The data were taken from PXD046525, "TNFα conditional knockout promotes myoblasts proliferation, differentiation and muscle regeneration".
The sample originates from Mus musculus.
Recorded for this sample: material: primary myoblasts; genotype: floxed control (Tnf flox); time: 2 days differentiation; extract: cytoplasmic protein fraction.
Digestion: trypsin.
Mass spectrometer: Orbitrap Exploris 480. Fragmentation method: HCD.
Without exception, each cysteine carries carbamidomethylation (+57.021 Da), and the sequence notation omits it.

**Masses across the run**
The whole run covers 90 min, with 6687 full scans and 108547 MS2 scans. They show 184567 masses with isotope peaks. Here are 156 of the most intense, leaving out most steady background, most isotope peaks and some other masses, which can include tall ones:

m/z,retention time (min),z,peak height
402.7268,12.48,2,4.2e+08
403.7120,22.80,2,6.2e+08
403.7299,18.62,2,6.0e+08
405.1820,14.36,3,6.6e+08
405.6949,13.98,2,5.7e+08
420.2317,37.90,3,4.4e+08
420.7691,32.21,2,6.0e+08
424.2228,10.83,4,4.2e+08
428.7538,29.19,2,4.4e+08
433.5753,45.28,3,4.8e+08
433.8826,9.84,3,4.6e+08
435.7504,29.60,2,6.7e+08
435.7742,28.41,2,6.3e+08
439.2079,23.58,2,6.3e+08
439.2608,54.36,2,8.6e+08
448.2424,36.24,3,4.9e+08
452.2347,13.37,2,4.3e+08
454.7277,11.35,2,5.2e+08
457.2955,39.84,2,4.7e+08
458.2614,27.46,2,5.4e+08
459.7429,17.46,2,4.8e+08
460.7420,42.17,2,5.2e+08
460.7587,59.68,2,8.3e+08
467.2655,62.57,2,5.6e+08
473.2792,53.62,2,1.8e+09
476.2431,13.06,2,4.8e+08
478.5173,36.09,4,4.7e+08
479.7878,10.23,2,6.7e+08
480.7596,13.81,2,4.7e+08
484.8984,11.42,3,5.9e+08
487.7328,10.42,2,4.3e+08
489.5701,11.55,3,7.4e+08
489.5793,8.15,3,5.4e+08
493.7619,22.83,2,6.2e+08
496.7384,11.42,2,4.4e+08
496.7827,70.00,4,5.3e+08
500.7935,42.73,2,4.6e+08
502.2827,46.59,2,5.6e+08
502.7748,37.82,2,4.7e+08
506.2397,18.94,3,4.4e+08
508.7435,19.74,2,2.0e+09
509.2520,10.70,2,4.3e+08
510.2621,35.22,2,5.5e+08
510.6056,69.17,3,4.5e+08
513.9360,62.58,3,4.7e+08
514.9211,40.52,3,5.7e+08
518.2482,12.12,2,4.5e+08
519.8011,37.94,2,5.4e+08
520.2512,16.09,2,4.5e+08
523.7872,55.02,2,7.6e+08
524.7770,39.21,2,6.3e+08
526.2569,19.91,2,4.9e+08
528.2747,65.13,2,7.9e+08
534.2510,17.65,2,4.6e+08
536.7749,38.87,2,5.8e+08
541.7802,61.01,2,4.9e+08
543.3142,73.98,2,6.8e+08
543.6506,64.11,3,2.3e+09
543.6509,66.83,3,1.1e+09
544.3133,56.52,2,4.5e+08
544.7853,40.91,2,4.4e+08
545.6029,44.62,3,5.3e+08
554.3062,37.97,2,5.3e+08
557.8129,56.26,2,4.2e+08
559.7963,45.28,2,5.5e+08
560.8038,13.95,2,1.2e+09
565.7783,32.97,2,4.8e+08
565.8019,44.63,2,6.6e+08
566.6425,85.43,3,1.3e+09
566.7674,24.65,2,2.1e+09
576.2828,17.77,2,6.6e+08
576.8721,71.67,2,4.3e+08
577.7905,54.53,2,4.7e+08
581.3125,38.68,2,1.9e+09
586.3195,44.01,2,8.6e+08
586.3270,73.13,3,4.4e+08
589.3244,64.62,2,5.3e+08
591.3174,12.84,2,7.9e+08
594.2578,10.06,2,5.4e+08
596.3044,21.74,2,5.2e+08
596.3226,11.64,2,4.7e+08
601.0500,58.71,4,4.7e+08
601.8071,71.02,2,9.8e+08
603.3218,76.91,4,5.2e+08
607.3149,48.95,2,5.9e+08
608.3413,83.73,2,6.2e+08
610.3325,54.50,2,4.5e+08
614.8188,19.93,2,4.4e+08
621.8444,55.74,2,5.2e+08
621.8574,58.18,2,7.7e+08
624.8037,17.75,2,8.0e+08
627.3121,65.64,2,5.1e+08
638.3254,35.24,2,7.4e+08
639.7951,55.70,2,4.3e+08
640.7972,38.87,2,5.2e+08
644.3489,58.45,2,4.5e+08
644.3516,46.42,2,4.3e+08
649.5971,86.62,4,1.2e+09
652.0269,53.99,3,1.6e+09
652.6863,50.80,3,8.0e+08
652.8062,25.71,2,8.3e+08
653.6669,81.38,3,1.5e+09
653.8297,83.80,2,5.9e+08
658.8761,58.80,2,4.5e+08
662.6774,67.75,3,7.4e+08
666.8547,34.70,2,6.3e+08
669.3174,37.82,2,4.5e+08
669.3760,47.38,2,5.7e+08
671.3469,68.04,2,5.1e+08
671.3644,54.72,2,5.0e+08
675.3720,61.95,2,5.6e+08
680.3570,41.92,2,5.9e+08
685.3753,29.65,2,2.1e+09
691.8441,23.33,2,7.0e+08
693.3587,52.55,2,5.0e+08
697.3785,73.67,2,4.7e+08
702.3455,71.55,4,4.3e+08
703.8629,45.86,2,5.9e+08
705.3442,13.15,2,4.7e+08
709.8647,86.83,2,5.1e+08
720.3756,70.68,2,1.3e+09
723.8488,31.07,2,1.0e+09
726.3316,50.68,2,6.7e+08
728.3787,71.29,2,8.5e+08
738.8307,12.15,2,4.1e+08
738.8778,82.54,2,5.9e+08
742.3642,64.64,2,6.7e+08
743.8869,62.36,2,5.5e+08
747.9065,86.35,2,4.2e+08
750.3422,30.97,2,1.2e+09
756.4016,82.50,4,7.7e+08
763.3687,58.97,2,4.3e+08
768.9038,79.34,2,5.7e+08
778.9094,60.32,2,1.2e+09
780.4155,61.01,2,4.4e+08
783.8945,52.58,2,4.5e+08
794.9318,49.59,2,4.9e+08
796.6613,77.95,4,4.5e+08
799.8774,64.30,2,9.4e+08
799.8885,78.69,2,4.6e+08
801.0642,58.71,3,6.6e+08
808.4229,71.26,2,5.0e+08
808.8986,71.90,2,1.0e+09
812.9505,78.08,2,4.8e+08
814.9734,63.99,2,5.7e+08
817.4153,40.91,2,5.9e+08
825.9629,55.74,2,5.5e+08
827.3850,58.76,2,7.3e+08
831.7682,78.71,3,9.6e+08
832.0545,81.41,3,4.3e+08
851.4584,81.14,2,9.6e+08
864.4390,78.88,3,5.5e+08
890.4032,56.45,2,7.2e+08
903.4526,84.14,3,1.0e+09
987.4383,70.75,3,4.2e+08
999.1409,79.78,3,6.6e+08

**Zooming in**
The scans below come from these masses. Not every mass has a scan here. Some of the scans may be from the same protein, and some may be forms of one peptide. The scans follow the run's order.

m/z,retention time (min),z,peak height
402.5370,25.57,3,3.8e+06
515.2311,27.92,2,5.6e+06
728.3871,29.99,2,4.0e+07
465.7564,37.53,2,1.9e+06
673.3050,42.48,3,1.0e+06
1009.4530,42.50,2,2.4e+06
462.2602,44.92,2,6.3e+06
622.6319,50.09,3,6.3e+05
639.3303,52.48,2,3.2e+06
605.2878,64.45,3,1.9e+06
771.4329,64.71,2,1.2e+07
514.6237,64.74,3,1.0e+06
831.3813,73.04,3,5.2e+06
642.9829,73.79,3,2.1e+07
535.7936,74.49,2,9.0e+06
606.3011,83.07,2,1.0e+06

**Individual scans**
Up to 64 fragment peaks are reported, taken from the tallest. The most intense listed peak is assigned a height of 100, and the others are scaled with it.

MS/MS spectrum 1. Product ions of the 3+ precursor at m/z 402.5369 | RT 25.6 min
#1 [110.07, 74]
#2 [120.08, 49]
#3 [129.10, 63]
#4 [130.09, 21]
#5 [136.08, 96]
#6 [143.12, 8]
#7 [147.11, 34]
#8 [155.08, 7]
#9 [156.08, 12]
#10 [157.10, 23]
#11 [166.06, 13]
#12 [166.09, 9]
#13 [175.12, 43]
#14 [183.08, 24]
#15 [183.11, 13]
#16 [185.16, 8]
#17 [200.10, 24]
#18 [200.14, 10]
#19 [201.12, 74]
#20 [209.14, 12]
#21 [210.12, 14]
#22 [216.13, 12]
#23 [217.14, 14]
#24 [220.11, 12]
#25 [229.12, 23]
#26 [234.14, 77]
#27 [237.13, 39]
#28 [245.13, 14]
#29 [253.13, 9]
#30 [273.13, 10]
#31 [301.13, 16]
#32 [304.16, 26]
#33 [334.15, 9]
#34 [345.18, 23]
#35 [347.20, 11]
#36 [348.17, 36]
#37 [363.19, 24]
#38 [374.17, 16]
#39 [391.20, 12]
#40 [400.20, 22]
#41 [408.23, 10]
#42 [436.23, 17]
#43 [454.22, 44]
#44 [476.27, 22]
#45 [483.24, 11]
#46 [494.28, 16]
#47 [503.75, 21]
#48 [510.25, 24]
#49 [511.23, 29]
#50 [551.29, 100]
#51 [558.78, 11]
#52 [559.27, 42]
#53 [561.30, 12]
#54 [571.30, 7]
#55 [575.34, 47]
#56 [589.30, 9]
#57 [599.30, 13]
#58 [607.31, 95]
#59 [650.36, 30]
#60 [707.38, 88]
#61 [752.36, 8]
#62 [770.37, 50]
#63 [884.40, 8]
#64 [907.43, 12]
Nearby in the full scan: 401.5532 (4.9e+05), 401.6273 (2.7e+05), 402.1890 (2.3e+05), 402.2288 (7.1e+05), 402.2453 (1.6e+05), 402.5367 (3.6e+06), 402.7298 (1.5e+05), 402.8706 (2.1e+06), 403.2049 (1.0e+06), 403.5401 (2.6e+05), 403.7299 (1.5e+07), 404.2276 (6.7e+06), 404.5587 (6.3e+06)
Top hit: AQVHYPFESK
Confidence: 0.99
Source protein: Isoleucine--tRNA ligase, cytoplasmic (Iars1, Q8BU30)
Fragment matches: 110.07 = Imm-H | 120.08 = Imm-F | 129.10 = y1-H2O | 130.09 = y1-NH3 | 136.08 = Imm-Y | 147.11 = y1 | 183.08 = b2-NH3 | 200.10 = b2 | 209.14 = internal-VH-CO | 216.13 = y2-H2O | 217.14 = internal-PF-CO | 234.14 = y2 | 237.13 = internal-VH | 245.13 = internal-PF | 273.13 = internal-HY-CO | 301.13 = internal-HY | 304.16 = y5 2+ | 345.18 = y3-H2O | 363.19 = y3 | 374.17 = internal-PFE | 400.20 = internal-VHY | 436.23 = b4 | 454.22 = y7 2+ | 503.75 = y8 2+ | 510.25 = y4 | 558.78 = y9-H2O 2+ | 559.27 = y9-NH3 2+ | 571.30 = a5 | 589.30 = y5-H2O | 599.30 = b5 | 607.31 = y5 | 752.36 = y6-H2O | 770.37 = y6 | 907.43 = y7

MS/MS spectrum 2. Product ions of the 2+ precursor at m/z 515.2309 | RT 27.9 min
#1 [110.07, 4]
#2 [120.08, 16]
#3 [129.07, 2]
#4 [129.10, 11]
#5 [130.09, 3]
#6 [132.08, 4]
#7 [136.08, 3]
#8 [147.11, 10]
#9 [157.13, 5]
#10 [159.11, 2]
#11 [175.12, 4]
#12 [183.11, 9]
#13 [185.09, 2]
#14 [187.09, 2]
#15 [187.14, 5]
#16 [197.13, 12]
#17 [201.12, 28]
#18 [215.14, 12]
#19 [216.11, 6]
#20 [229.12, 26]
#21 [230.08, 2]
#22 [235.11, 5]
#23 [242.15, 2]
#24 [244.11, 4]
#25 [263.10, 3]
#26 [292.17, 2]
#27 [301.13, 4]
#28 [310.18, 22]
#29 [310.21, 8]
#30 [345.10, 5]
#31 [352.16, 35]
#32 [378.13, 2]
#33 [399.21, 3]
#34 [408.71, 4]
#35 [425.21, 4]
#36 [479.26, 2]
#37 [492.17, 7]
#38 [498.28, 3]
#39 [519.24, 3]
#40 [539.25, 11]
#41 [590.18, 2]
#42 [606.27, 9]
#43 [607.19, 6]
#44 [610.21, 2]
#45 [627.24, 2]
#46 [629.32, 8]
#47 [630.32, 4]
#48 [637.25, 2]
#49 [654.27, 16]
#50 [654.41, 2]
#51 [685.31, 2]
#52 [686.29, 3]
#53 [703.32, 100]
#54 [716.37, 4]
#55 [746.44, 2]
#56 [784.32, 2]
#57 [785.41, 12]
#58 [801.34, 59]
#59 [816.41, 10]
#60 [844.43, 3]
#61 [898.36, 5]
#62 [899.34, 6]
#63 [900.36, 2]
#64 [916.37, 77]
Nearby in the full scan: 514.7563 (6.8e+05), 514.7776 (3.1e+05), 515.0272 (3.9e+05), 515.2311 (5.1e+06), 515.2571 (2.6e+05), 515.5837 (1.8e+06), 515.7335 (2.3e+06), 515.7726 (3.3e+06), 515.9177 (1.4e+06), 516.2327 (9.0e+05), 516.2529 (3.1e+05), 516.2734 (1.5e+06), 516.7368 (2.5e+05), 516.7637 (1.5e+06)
Top hit: IDFDNDYK
Confidence: 0.99
Source protein: Isoleucine--tRNA ligase, cytoplasmic (Iars1, Q8BU30)
Fragment matches: 120.08 = Imm-F | 129.10 = y1-H2O | 130.09 = y1-NH3 | 136.08 = Imm-Y | 147.11 = y1 | 201.12 = a2 | 229.12 = b2 | 230.08 = internal-DN | 235.11 = internal-DF-CO | 263.10 = internal-DF | 292.17 = y2-H2O | 310.18 = y2 | 345.10 = internal-DND | 378.13 = internal-DFD | 425.21 = y3 | 492.17 = internal-DFDN | 539.25 = y4 | 637.25 = y5-NH3 | 654.27 = y5 | 784.32 = y6-NH3 | 801.34 = y6 | 898.36 = y7-H2O | 899.34 = y7-NH3 | 916.37 = y7

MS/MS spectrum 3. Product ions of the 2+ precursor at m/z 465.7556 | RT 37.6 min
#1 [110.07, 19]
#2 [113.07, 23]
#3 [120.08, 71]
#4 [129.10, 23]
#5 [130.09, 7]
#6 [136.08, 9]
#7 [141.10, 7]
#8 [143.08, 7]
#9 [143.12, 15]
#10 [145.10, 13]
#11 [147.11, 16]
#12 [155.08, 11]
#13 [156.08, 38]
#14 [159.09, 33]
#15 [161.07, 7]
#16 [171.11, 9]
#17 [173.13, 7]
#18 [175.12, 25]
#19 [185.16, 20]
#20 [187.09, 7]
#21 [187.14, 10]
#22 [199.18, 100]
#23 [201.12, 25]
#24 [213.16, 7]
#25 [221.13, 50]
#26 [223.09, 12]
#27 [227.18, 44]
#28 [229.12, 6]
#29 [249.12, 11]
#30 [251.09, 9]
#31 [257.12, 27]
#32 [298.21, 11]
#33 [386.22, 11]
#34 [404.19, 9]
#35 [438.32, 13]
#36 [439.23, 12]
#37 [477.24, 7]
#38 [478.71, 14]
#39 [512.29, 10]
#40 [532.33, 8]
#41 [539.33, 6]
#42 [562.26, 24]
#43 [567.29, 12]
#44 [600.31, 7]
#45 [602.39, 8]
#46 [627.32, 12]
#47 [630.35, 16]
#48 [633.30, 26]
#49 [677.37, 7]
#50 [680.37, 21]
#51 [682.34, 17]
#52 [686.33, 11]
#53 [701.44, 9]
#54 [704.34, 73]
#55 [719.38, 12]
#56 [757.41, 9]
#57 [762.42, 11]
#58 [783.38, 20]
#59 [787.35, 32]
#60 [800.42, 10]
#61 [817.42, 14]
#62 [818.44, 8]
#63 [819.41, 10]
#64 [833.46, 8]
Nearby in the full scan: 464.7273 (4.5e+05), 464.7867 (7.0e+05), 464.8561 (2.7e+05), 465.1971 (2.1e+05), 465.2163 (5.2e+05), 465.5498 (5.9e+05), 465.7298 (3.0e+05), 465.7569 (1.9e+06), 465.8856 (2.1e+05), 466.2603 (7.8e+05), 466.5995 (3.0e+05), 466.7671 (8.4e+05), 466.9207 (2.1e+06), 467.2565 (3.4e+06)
Top hit: LLAAGTFTH
Confidence: 0.99
Source protein: Isoleucine--tRNA ligase, cytoplasmic (Iars1, Q8BU30)
Fragment matches: 110.07 = Imm-H | 120.08 = Imm-F | 143.08 = internal-AA | 156.08 = y1 | 199.18 = a2 | 221.13 = internal-TF-CO | 227.18 = b2 | 249.12 = internal-TF | 257.12 = y2 | 298.21 = b3 | 404.19 = y3 | 562.26 = y5 | 633.30 = y6 | 686.33 = y7-H2O | 704.34 = y7 | 817.42 = y8

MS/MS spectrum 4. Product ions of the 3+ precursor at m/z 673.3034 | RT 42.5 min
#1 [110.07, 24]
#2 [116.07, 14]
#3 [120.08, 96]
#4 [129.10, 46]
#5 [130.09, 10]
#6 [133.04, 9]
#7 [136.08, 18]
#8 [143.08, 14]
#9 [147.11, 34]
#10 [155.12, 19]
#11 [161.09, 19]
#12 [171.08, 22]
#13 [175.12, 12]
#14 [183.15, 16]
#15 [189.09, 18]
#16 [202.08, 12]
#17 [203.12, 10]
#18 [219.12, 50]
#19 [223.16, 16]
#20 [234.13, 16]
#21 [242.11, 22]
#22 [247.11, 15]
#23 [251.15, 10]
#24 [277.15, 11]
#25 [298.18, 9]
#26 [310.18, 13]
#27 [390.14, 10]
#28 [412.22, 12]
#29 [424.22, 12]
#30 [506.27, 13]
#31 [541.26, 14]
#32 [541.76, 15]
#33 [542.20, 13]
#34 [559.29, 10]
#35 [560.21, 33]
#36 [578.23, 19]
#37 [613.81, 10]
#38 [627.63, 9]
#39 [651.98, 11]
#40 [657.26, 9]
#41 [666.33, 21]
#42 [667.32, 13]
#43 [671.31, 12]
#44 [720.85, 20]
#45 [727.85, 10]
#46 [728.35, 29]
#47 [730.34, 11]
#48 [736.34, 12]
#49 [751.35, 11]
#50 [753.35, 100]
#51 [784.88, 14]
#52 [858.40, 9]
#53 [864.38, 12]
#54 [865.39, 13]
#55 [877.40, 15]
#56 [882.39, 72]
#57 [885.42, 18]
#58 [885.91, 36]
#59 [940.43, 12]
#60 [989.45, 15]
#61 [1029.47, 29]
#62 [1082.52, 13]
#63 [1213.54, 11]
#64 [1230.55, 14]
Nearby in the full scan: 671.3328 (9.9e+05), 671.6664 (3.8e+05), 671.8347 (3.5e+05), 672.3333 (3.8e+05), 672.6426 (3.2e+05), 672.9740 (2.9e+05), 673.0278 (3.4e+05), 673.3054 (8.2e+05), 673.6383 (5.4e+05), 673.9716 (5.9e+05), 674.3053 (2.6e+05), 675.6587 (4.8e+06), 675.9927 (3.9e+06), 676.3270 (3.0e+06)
Top hit: STACGTPLSNFESNQNYK
Confidence: 0.99
Source protein: Isoleucine--tRNA ligase, cytoplasmic (Iars1, Q8BU30)
Fragment matches: 120.08 = Imm-F | 129.10 = y1-H2O | 130.09 = y1-NH3 | 133.04 = Imm-C(cam) | 136.08 = Imm-Y | 147.11 = y1 | 161.09 = a2 | 171.08 = b2-H2O | 189.09 = b2 | 202.08 = internal-SN | 242.11 = b3-H2O | 298.18 = internal-PLS | 310.18 = y2 | 390.14 = internal-TACG | 412.22 = internal-PLSN | 424.22 = y3 | 559.29 = internal-PLSNF | 560.21 = b6-H2O | 578.23 = b6 | 657.26 = b7-H2O | 666.33 = y5 | 720.85 = y12 2+ | 736.34 = y6-NH3 | 753.35 = y6 | 864.38 = y7-H2O | 865.39 = y7-NH3 | 882.39 = y7 | 989.45 = b10 | 1029.47 = y8 | 1213.54 = y10-NH3 | 1230.55 = y10

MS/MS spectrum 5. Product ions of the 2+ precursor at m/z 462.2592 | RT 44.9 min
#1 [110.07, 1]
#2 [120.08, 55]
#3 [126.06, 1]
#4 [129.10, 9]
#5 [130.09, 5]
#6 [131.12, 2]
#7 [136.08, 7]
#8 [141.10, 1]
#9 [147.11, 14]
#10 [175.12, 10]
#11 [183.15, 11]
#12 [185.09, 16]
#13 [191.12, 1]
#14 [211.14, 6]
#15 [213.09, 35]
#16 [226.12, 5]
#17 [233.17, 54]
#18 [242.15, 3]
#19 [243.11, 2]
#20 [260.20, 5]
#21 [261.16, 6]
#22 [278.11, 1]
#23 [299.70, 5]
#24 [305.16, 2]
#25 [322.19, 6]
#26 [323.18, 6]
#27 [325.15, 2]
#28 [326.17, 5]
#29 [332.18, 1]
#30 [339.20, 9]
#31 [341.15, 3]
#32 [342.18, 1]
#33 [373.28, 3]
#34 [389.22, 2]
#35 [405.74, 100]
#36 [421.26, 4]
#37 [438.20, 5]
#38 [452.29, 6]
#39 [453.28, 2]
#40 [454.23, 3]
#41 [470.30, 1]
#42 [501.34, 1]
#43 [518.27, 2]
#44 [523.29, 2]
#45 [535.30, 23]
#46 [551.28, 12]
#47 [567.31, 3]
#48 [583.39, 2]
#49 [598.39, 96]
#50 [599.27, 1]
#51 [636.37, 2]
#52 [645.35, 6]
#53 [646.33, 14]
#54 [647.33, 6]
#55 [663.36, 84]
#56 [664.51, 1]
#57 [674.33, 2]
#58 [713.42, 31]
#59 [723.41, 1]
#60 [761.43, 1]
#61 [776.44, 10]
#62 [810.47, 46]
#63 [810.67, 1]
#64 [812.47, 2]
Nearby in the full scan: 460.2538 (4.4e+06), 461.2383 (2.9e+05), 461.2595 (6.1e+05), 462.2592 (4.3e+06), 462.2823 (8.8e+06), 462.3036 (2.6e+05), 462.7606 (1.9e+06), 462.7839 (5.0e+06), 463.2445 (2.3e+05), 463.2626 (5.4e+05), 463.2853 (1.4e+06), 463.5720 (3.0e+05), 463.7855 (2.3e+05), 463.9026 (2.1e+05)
Top hit: FIQNVFR
Confidence: 0.99
Source protein: Isoleucine--tRNA ligase, cytoplasmic (Iars1, Q8BU30)
Fragment matches: 120.08 = Imm-F | 175.12 = y1 | 233.17 = a2 | 261.16 = b2 | 305.16 = y2-NH3 | 322.19 = y2 | 332.18 = y5 2+ | 342.18 = internal-QNV | 389.22 = b3 | 421.26 = y3 | 518.27 = y4-NH3 | 535.30 = y4 | 646.33 = y5-NH3 | 663.36 = y5 | 776.44 = y6

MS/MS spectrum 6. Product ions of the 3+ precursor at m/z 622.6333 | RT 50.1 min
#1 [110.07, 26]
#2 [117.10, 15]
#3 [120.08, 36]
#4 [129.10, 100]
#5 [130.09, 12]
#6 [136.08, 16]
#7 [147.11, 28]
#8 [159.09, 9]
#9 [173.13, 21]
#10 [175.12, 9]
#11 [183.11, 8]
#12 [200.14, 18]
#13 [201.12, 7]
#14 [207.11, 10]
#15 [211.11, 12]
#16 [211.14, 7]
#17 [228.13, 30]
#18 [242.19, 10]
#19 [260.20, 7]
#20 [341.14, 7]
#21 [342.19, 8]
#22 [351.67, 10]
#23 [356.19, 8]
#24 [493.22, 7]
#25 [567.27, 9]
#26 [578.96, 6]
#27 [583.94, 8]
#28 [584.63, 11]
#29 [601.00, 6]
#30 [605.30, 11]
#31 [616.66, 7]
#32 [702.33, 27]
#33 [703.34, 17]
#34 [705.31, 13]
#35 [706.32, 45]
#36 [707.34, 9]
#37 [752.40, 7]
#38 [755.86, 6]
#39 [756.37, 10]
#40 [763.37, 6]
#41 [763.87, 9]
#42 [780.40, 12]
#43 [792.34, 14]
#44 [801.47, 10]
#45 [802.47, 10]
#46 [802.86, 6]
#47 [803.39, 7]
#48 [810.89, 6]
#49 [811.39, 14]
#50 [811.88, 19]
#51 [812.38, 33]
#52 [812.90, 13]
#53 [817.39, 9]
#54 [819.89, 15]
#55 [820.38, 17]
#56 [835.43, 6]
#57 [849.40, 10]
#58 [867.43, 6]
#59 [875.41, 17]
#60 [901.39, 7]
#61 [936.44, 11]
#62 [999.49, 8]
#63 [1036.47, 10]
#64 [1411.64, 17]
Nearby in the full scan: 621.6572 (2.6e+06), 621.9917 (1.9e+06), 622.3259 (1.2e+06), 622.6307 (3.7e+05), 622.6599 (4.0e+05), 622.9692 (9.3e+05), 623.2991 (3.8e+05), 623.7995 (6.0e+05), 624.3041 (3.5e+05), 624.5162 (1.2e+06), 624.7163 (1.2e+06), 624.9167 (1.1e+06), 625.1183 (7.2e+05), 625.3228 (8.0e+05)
Top hit: VQQVPENISFPAEEEK with a sodium ion in place of a proton (+21.982 Da) (unlocalised)
Confidence: 0.90
Source protein: Isoleucine--tRNA ligase, cytoplasmic (Iars1, Q8BU30)
Fragment matches: 120.08 = Imm-F | 129.10 = y1-H2O | 130.09 = y1-NH3 | 147.11 = y1 | 200.14 = a2 | 211.11 = b2-NH3 | 228.13 = b2 | 351.67 = y6 2+ | 356.19 = b3 | 702.33 = y6 | 703.34 = b6 | 706.32 = y12 2+ | 755.86 = y13 2+ | 756.37 = y13 2+ isotope | 810.89 = y14-H2O 2+ | 811.39 = y14-NH3 2+ | 817.39 = b7 | 819.89 = y14 2+ | 820.38 = y14 2+ isotope | 849.40 = y7 | 875.41 = y15-NH3 2+ | 936.44 = y8 | 999.49 = b9-H2O | 1411.64 = y12

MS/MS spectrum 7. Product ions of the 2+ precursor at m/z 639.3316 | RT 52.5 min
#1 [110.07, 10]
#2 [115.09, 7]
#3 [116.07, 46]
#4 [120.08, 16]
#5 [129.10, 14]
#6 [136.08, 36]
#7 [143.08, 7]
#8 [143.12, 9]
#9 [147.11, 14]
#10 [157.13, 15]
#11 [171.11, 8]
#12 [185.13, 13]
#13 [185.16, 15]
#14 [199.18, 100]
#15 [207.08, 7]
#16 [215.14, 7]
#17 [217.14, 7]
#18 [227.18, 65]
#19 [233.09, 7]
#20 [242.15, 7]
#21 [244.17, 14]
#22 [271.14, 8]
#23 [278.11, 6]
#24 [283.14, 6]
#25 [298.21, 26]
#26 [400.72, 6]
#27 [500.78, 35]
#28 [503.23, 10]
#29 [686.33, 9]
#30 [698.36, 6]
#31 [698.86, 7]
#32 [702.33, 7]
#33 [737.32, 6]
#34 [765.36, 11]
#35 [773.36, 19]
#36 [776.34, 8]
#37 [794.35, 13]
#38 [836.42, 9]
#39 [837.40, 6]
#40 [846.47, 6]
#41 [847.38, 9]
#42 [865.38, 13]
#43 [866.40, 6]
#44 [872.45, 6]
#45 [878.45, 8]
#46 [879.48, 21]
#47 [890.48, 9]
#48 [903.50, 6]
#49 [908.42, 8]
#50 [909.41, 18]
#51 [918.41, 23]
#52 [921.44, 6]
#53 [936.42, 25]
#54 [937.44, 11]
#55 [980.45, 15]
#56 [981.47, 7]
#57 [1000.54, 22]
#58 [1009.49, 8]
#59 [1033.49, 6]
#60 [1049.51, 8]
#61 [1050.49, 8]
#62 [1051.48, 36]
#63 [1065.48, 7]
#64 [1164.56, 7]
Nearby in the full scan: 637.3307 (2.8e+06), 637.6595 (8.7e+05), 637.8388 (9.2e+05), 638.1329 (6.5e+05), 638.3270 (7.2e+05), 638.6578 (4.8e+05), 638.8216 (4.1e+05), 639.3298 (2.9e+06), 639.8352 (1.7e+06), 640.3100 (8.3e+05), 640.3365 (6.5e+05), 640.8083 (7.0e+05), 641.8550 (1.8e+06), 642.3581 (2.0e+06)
Against scan 3, the neutral mass is about 347.15 Da heavier. The peaks in common include that scan's b2 and b3. Shifted by that mass: that scan's y1 to 503.23 (y4 here), y5 to 909.41 (y8 here), y6 to 980.45 (y9 here), y7 to 1051.48 (y10 here).
Top hit: LLAAGTFTHSYP
Confidence: 0.99
Source protein: Isoleucine--tRNA ligase, cytoplasmic (Iars1, Q8BU30)
Fragment matches: 110.07 = Imm-H | 115.09 = internal-AA-CO | 116.07 = y1 | 120.08 = Imm-F | 136.08 = Imm-Y | 143.08 = internal-AA | 157.13 = internal-LA-CO | 185.13 = internal-LA | 199.18 = a2 | 227.18 = b2 | 298.21 = b3 | 503.23 = y4 | 909.41 = y8 | 980.45 = y9 | 1051.48 = y10

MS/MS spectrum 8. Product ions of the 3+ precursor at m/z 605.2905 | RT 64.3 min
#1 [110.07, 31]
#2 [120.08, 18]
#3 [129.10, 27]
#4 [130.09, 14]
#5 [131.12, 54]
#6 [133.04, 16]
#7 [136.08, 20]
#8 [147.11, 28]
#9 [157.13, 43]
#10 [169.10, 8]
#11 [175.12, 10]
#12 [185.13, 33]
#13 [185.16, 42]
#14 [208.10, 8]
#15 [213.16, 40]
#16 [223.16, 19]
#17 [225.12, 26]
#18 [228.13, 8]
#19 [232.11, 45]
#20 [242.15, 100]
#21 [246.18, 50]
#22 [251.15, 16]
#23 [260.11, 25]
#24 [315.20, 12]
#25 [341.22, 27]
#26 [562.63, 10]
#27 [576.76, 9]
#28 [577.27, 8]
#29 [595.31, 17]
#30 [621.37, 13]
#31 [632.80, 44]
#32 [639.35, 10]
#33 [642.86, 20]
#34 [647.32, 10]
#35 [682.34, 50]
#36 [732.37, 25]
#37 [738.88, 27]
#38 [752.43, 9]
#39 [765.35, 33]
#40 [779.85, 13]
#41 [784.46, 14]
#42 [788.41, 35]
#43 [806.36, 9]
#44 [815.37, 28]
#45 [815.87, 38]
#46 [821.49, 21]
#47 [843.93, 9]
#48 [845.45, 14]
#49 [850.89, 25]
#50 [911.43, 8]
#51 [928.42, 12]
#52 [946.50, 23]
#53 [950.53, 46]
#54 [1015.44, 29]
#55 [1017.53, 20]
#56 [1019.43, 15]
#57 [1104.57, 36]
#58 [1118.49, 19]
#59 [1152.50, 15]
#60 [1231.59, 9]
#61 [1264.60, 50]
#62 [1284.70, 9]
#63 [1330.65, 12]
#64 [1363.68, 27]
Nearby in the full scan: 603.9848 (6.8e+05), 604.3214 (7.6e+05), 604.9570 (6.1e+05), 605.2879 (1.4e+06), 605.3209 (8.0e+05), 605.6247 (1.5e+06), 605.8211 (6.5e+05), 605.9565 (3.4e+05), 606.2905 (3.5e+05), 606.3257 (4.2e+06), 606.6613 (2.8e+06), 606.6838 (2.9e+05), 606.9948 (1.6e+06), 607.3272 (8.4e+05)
Top hit: LAAGTFTHSYPFCWR
Confidence: 0.99
Source protein: Isoleucine--tRNA ligase, cytoplasmic (Iars1, Q8BU30)
Fragment matches: 110.07 = Imm-H | 120.08 = Imm-F | 133.04 = Imm-C(cam) | 136.08 = Imm-Y | 157.13 = a2 | 175.12 = y1 | 185.13 = b2 | 576.76 = y8 2+ | 647.32 = b12 2+ | 765.35 = y5 | 779.85 = y12 2+ | 806.36 = y13-H2O 2+ | 815.37 = y13 2+ | 815.87 = y13 2+ isotope | 850.89 = y14 2+ | 928.42 = y6 | 1015.44 = y7 | 1152.50 = y8

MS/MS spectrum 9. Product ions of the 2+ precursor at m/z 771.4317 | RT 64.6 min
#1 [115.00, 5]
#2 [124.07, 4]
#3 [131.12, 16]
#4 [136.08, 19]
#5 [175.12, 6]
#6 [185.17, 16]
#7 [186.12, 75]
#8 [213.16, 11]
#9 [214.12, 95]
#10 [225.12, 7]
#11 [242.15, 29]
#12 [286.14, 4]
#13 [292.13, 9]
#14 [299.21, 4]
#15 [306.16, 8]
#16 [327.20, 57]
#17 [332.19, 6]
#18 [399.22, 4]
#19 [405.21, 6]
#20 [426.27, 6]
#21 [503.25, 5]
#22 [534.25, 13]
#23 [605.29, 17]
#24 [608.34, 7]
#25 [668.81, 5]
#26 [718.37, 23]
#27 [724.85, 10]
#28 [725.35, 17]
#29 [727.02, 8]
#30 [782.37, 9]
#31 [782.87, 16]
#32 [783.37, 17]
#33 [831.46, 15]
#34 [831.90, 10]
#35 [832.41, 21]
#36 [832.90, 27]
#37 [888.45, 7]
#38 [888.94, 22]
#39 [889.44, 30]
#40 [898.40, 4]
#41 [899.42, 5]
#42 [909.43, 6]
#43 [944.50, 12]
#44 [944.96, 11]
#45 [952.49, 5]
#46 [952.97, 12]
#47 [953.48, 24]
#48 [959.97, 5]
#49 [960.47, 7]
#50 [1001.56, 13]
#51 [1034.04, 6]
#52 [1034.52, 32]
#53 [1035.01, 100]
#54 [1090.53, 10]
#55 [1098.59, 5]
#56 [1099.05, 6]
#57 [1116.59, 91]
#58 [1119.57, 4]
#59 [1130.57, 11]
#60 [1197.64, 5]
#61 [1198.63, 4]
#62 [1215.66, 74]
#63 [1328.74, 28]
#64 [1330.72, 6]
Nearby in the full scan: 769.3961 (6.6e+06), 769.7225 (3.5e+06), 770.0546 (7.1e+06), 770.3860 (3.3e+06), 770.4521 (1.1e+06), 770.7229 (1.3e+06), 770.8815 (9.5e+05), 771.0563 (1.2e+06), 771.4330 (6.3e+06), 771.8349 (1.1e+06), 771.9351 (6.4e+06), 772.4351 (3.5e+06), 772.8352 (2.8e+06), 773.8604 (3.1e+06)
Top hit: NVIVN[+0.9840]GLILASDGQK
Confidence: 0.99
Source protein: Isoleucine--tRNA ligase, cytoplasmic (Iars1, Q8BU30)
Fragment matches: 185.17 = internal-VI-CO | 186.12 = a2 | 213.16 = internal-VI | 214.12 = b2 | 286.14 = internal-N[+0.9840]GL | 299.21 = a3 | 327.20 = b3 | 332.19 = y3 | 399.22 = internal-N[+0.9840]GLI | 426.27 = b4 | 534.25 = y5 | 605.29 = y6 | 608.34 = y12 2+ | 718.37 = y7 | 831.46 = y8 | 1001.56 = y10 | 1098.59 = y11-H2O | 1116.59 = y11 | 1197.64 = y12-H2O | 1198.63 = y12-NH3 | 1215.66 = y12 | 1328.74 = y13

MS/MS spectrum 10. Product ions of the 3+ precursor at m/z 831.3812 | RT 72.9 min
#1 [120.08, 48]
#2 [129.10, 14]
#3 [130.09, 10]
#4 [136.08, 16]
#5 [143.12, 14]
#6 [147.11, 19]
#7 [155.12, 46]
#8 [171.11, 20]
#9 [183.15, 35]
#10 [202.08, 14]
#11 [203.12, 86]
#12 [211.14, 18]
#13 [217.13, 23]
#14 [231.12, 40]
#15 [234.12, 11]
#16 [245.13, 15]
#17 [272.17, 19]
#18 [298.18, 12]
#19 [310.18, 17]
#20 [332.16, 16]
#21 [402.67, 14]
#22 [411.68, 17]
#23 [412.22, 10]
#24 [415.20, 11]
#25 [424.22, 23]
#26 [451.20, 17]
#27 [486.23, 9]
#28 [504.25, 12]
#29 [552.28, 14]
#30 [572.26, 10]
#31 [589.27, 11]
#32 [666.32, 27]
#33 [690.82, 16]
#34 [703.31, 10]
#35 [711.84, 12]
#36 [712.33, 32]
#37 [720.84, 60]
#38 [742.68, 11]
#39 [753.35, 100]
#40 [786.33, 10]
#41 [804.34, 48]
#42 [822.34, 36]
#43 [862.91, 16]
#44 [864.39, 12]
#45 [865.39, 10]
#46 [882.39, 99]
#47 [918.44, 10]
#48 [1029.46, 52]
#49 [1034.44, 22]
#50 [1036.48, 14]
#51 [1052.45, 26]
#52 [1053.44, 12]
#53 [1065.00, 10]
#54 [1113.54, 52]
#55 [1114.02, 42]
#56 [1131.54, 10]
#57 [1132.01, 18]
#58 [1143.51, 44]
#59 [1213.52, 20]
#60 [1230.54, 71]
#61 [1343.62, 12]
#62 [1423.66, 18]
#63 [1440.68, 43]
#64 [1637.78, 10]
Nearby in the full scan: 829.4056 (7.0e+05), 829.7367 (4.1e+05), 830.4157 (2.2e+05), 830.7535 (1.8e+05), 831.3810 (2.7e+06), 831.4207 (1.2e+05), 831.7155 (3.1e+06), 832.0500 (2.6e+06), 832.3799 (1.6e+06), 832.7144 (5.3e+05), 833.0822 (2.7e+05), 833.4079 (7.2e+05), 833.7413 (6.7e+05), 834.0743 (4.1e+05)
Compared with scan 4, the neutral mass is about 474.23 Da heavier. Recurring here: scan 4's y2, y3, y5, y6, y7, y8, y10 and y12 2+. Moved by the same mass: that scan's b6 to 1052.45 (b10 here).
Top hit: VMPFSTACGTPLSNFESNQNYK
Confidence: 0.99
Source protein: Isoleucine--tRNA ligase, cytoplasmic (Iars1, Q8BU30)
Fragment matches: 120.08 = Imm-F | 129.10 = y1-H2O | 130.09 = y1-NH3 | 136.08 = Imm-Y | 147.11 = y1 | 183.15 = internal-PL-CO | 202.08 = internal-SN | 203.12 = a2 | 211.14 = internal-PL | 217.13 = internal-PF-CO | 231.12 = b2 | 245.13 = internal-PF | 298.18 = internal-PLS | 310.18 = y2 | 332.16 = internal-PFS | 412.22 = internal-PLSN | 424.22 = y3 | 504.25 = internal-PFSTA | 552.28 = y4 | 572.26 = y9 2+ | 666.32 = y5 | 711.84 = y12-H2O 2+ | 712.33 = y12-NH3 2+ | 720.84 = y12 2+ | 753.35 = y6 | 882.39 = y7 | 1029.46 = y8 | 1034.44 = b10-H2O | 1052.45 = b10 | 1143.51 = y9 | 1213.52 = y10-NH3 | 1230.54 = y10 | 1343.62 = y11 | 1423.66 = y12-NH3 | 1440.68 = y12

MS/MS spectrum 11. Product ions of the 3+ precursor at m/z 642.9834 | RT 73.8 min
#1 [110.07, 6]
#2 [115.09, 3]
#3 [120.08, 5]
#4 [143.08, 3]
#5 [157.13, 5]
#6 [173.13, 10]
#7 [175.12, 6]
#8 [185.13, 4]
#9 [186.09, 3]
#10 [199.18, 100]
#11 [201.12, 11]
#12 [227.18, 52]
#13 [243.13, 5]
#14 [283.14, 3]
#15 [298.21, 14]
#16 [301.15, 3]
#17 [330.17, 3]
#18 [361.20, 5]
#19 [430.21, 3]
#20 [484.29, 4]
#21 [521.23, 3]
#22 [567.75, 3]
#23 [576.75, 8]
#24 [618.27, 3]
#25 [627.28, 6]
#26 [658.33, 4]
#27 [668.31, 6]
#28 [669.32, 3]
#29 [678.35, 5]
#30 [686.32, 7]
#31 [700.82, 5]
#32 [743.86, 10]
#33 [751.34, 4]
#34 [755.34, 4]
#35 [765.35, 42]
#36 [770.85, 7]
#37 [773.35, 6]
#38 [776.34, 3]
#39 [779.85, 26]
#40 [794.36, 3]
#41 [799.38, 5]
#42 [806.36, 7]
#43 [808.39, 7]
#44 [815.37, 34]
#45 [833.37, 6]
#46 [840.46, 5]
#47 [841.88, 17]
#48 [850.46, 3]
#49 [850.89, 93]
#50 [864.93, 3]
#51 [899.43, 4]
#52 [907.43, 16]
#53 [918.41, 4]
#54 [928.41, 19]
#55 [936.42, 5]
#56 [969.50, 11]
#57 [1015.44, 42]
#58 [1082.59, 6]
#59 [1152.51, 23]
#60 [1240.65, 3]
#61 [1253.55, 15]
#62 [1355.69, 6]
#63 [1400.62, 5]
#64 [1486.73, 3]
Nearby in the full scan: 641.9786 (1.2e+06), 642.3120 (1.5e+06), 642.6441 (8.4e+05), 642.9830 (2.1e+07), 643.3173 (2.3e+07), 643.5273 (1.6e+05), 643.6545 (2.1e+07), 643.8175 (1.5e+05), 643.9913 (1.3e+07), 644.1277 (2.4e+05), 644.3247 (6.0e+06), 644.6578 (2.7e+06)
Against scan 8, the neutral mass is about 113.08 Da heavier. The peaks in common include that scan's y5, y6, y7, y8, y8 2+, y12 2+, y13 2+ and y14 2+. Moved by the same mass: scan 8's b2 to 298.21 (b3 here).
Top hit: LLAAGTFTHSYPFCWR
Confidence: 0.99
Source protein: Isoleucine--tRNA ligase, cytoplasmic (Iars1, Q8BU30)
Fragment matches: 110.07 = Imm-H | 115.09 = internal-AA-CO | 120.08 = Imm-F | 143.08 = internal-AA | 157.13 = internal-LA-CO | 175.12 = y1 | 185.13 = internal-LA | 199.18 = a2 | 227.18 = b2 | 298.21 = b3 | 301.15 = internal-AAGT | 361.20 = y2 | 521.23 = y3 | 567.75 = y8-H2O 2+ | 576.75 = y8 2+ | 618.27 = y9-H2O 2+ | 627.28 = y9 2+ | 700.82 = y10 2+ | 751.34 = y11 2+ | 765.35 = y5 | 770.85 = y12-H2O 2+ | 779.85 = y12 2+ | 806.36 = y13-H2O 2+ | 815.37 = y13 2+ | 841.88 = y14-H2O 2+ | 850.89 = y14 2+ | 907.43 = y15 2+ | 928.41 = y6 | 1015.44 = y7 | 1152.51 = y8 | 1253.55 = y9 | 1400.62 = y10

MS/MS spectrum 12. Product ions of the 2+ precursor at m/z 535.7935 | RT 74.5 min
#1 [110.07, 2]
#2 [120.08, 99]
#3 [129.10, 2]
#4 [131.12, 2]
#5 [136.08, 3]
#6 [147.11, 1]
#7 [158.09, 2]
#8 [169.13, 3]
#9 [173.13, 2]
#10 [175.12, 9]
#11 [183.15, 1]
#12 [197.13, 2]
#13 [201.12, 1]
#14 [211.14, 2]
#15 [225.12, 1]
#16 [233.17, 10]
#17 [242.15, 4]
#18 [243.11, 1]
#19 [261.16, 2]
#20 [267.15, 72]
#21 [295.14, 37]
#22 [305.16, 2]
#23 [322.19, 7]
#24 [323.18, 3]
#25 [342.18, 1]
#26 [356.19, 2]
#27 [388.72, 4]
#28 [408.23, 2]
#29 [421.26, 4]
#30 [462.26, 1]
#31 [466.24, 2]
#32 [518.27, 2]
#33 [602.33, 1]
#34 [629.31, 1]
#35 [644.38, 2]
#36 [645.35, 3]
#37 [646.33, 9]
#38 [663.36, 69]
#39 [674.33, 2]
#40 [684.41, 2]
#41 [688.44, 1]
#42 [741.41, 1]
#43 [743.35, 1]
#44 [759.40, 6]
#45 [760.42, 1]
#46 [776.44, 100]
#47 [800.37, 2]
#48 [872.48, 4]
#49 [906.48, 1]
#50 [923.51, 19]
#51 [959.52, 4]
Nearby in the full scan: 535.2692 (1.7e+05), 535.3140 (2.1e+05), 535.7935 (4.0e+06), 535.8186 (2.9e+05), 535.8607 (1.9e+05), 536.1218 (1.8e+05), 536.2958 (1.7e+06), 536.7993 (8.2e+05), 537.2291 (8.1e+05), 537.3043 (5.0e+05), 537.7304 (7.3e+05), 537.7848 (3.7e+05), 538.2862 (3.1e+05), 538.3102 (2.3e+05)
Against scan 5, the neutral mass is about 147.07 Da heavier. The peaks in common include that scan's y1, y2, y3, y5 and y6. Shifted by that mass: scan 5's b2 to 408.23 (b3 here).
Top hit: FFIQNVFR
Confidence: 0.99
Source protein: Isoleucine--tRNA ligase, cytoplasmic (Iars1, Q8BU30)
Fragment matches: 120.08 = Imm-F | 158.09 = y1-NH3 | 175.12 = y1 | 233.17 = internal-FI-CO | 242.15 = internal-IQ | 243.11 = internal-QN | 261.16 = internal-FI | 267.15 = a2 | 295.14 = b2 | 305.16 = y2-NH3 | 322.19 = y2 | 342.18 = internal-QNV | 356.19 = internal-IQN | 388.72 = y6 2+ | 408.23 = b3 | 421.26 = y3 | 462.26 = y7 2+ | 518.27 = b4-H2O | 646.33 = y5-NH3 | 663.36 = y5 | 776.44 = y6 | 906.48 = y7-NH3 | 923.51 = y7

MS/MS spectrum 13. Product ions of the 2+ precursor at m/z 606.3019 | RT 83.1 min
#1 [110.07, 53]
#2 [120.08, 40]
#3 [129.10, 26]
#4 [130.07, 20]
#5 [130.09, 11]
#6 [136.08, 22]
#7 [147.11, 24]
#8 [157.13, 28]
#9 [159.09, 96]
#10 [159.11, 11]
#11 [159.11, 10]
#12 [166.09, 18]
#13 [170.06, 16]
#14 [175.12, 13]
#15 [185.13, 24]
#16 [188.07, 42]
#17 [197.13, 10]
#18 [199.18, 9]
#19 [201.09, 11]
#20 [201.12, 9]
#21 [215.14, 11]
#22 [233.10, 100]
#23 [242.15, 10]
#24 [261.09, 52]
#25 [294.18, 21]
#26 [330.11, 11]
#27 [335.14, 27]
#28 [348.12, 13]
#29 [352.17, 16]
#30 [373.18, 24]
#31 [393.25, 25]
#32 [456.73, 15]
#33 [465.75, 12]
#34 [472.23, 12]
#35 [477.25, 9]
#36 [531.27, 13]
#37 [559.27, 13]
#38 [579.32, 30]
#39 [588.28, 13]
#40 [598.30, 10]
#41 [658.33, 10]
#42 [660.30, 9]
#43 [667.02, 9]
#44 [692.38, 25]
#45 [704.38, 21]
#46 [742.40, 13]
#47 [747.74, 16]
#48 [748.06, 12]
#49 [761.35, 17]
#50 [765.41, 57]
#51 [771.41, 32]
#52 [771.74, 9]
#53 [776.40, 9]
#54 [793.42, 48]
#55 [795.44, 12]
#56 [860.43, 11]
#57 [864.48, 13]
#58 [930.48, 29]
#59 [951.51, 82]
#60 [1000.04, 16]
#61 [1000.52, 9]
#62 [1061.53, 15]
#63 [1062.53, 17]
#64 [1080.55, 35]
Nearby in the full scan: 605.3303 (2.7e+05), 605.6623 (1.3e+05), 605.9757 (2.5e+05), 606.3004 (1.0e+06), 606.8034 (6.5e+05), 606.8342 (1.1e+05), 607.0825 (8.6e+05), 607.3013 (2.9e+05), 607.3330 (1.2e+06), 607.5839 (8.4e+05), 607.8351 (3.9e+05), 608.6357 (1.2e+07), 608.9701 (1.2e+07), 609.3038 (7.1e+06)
Top hit: MESVWWVFK
Confidence: 0.99
Source protein: Isoleucine--tRNA ligase, cytoplasmic (Iars1, Q8BU30)
Fragment matches: 120.08 = Imm-F | 129.10 = y1-H2O | 130.09 = y1-NH3 | 147.11 = y1 | 159.09 = Imm-W | 233.10 = a2 | 261.09 = b2 | 294.18 = y2 | 330.11 = b3-H2O | 348.12 = b3 | 393.25 = y3 | 765.41 = y5 | 864.48 = y6 | 951.51 = y7 | 1080.55 = y8

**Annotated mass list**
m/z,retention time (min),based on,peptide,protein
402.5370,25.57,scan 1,AQVHYPFESK,Iars1
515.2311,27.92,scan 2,IDFDNDYK,Iars1
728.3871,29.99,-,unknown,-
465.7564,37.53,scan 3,LLAAGTFTH,Iars1
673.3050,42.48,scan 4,STACGTPLSNFESNQNYK,Iars1
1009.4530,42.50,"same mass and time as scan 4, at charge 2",STACGTPLSNFESNQNYK,Iars1
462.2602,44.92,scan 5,FIQNVFR,Iars1
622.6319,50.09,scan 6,"VQQVPENISFPAEEEK plus a sodium ion in place of a proton (+21.982 Da), site not determined",Iars1
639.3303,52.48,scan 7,LLAAGTFTHSYP,Iars1
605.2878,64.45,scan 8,LAAGTFTHSYPFCWR,Iars1
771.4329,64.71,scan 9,NVIVN[+0.9840]GLILASDGQK,Iars1
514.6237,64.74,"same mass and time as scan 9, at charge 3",NVIVN[+0.9840]GLILASDGQK,Iars1
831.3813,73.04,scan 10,VMPFSTACGTPLSNFESNQNYK,Iars1
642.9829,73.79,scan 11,LLAAGTFTHSYPFCWR,Iars1
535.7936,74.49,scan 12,FFIQNVFR,Iars1
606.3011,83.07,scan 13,MESVWWVFK,Iars1

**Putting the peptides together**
- Scans 1, 2, 3, 4, 5, 6, 7, 8, 9, 10, 11, 12 and 13: 13 peptides of Isoleucine--tRNA ligase, cytoplasmic (Iars1, Q8BU30). These scans cover residues 2-17, 142-149, 156-164, 178-199, 387-402, 536-545, 586-600 and 662-669 of its 1262 residues.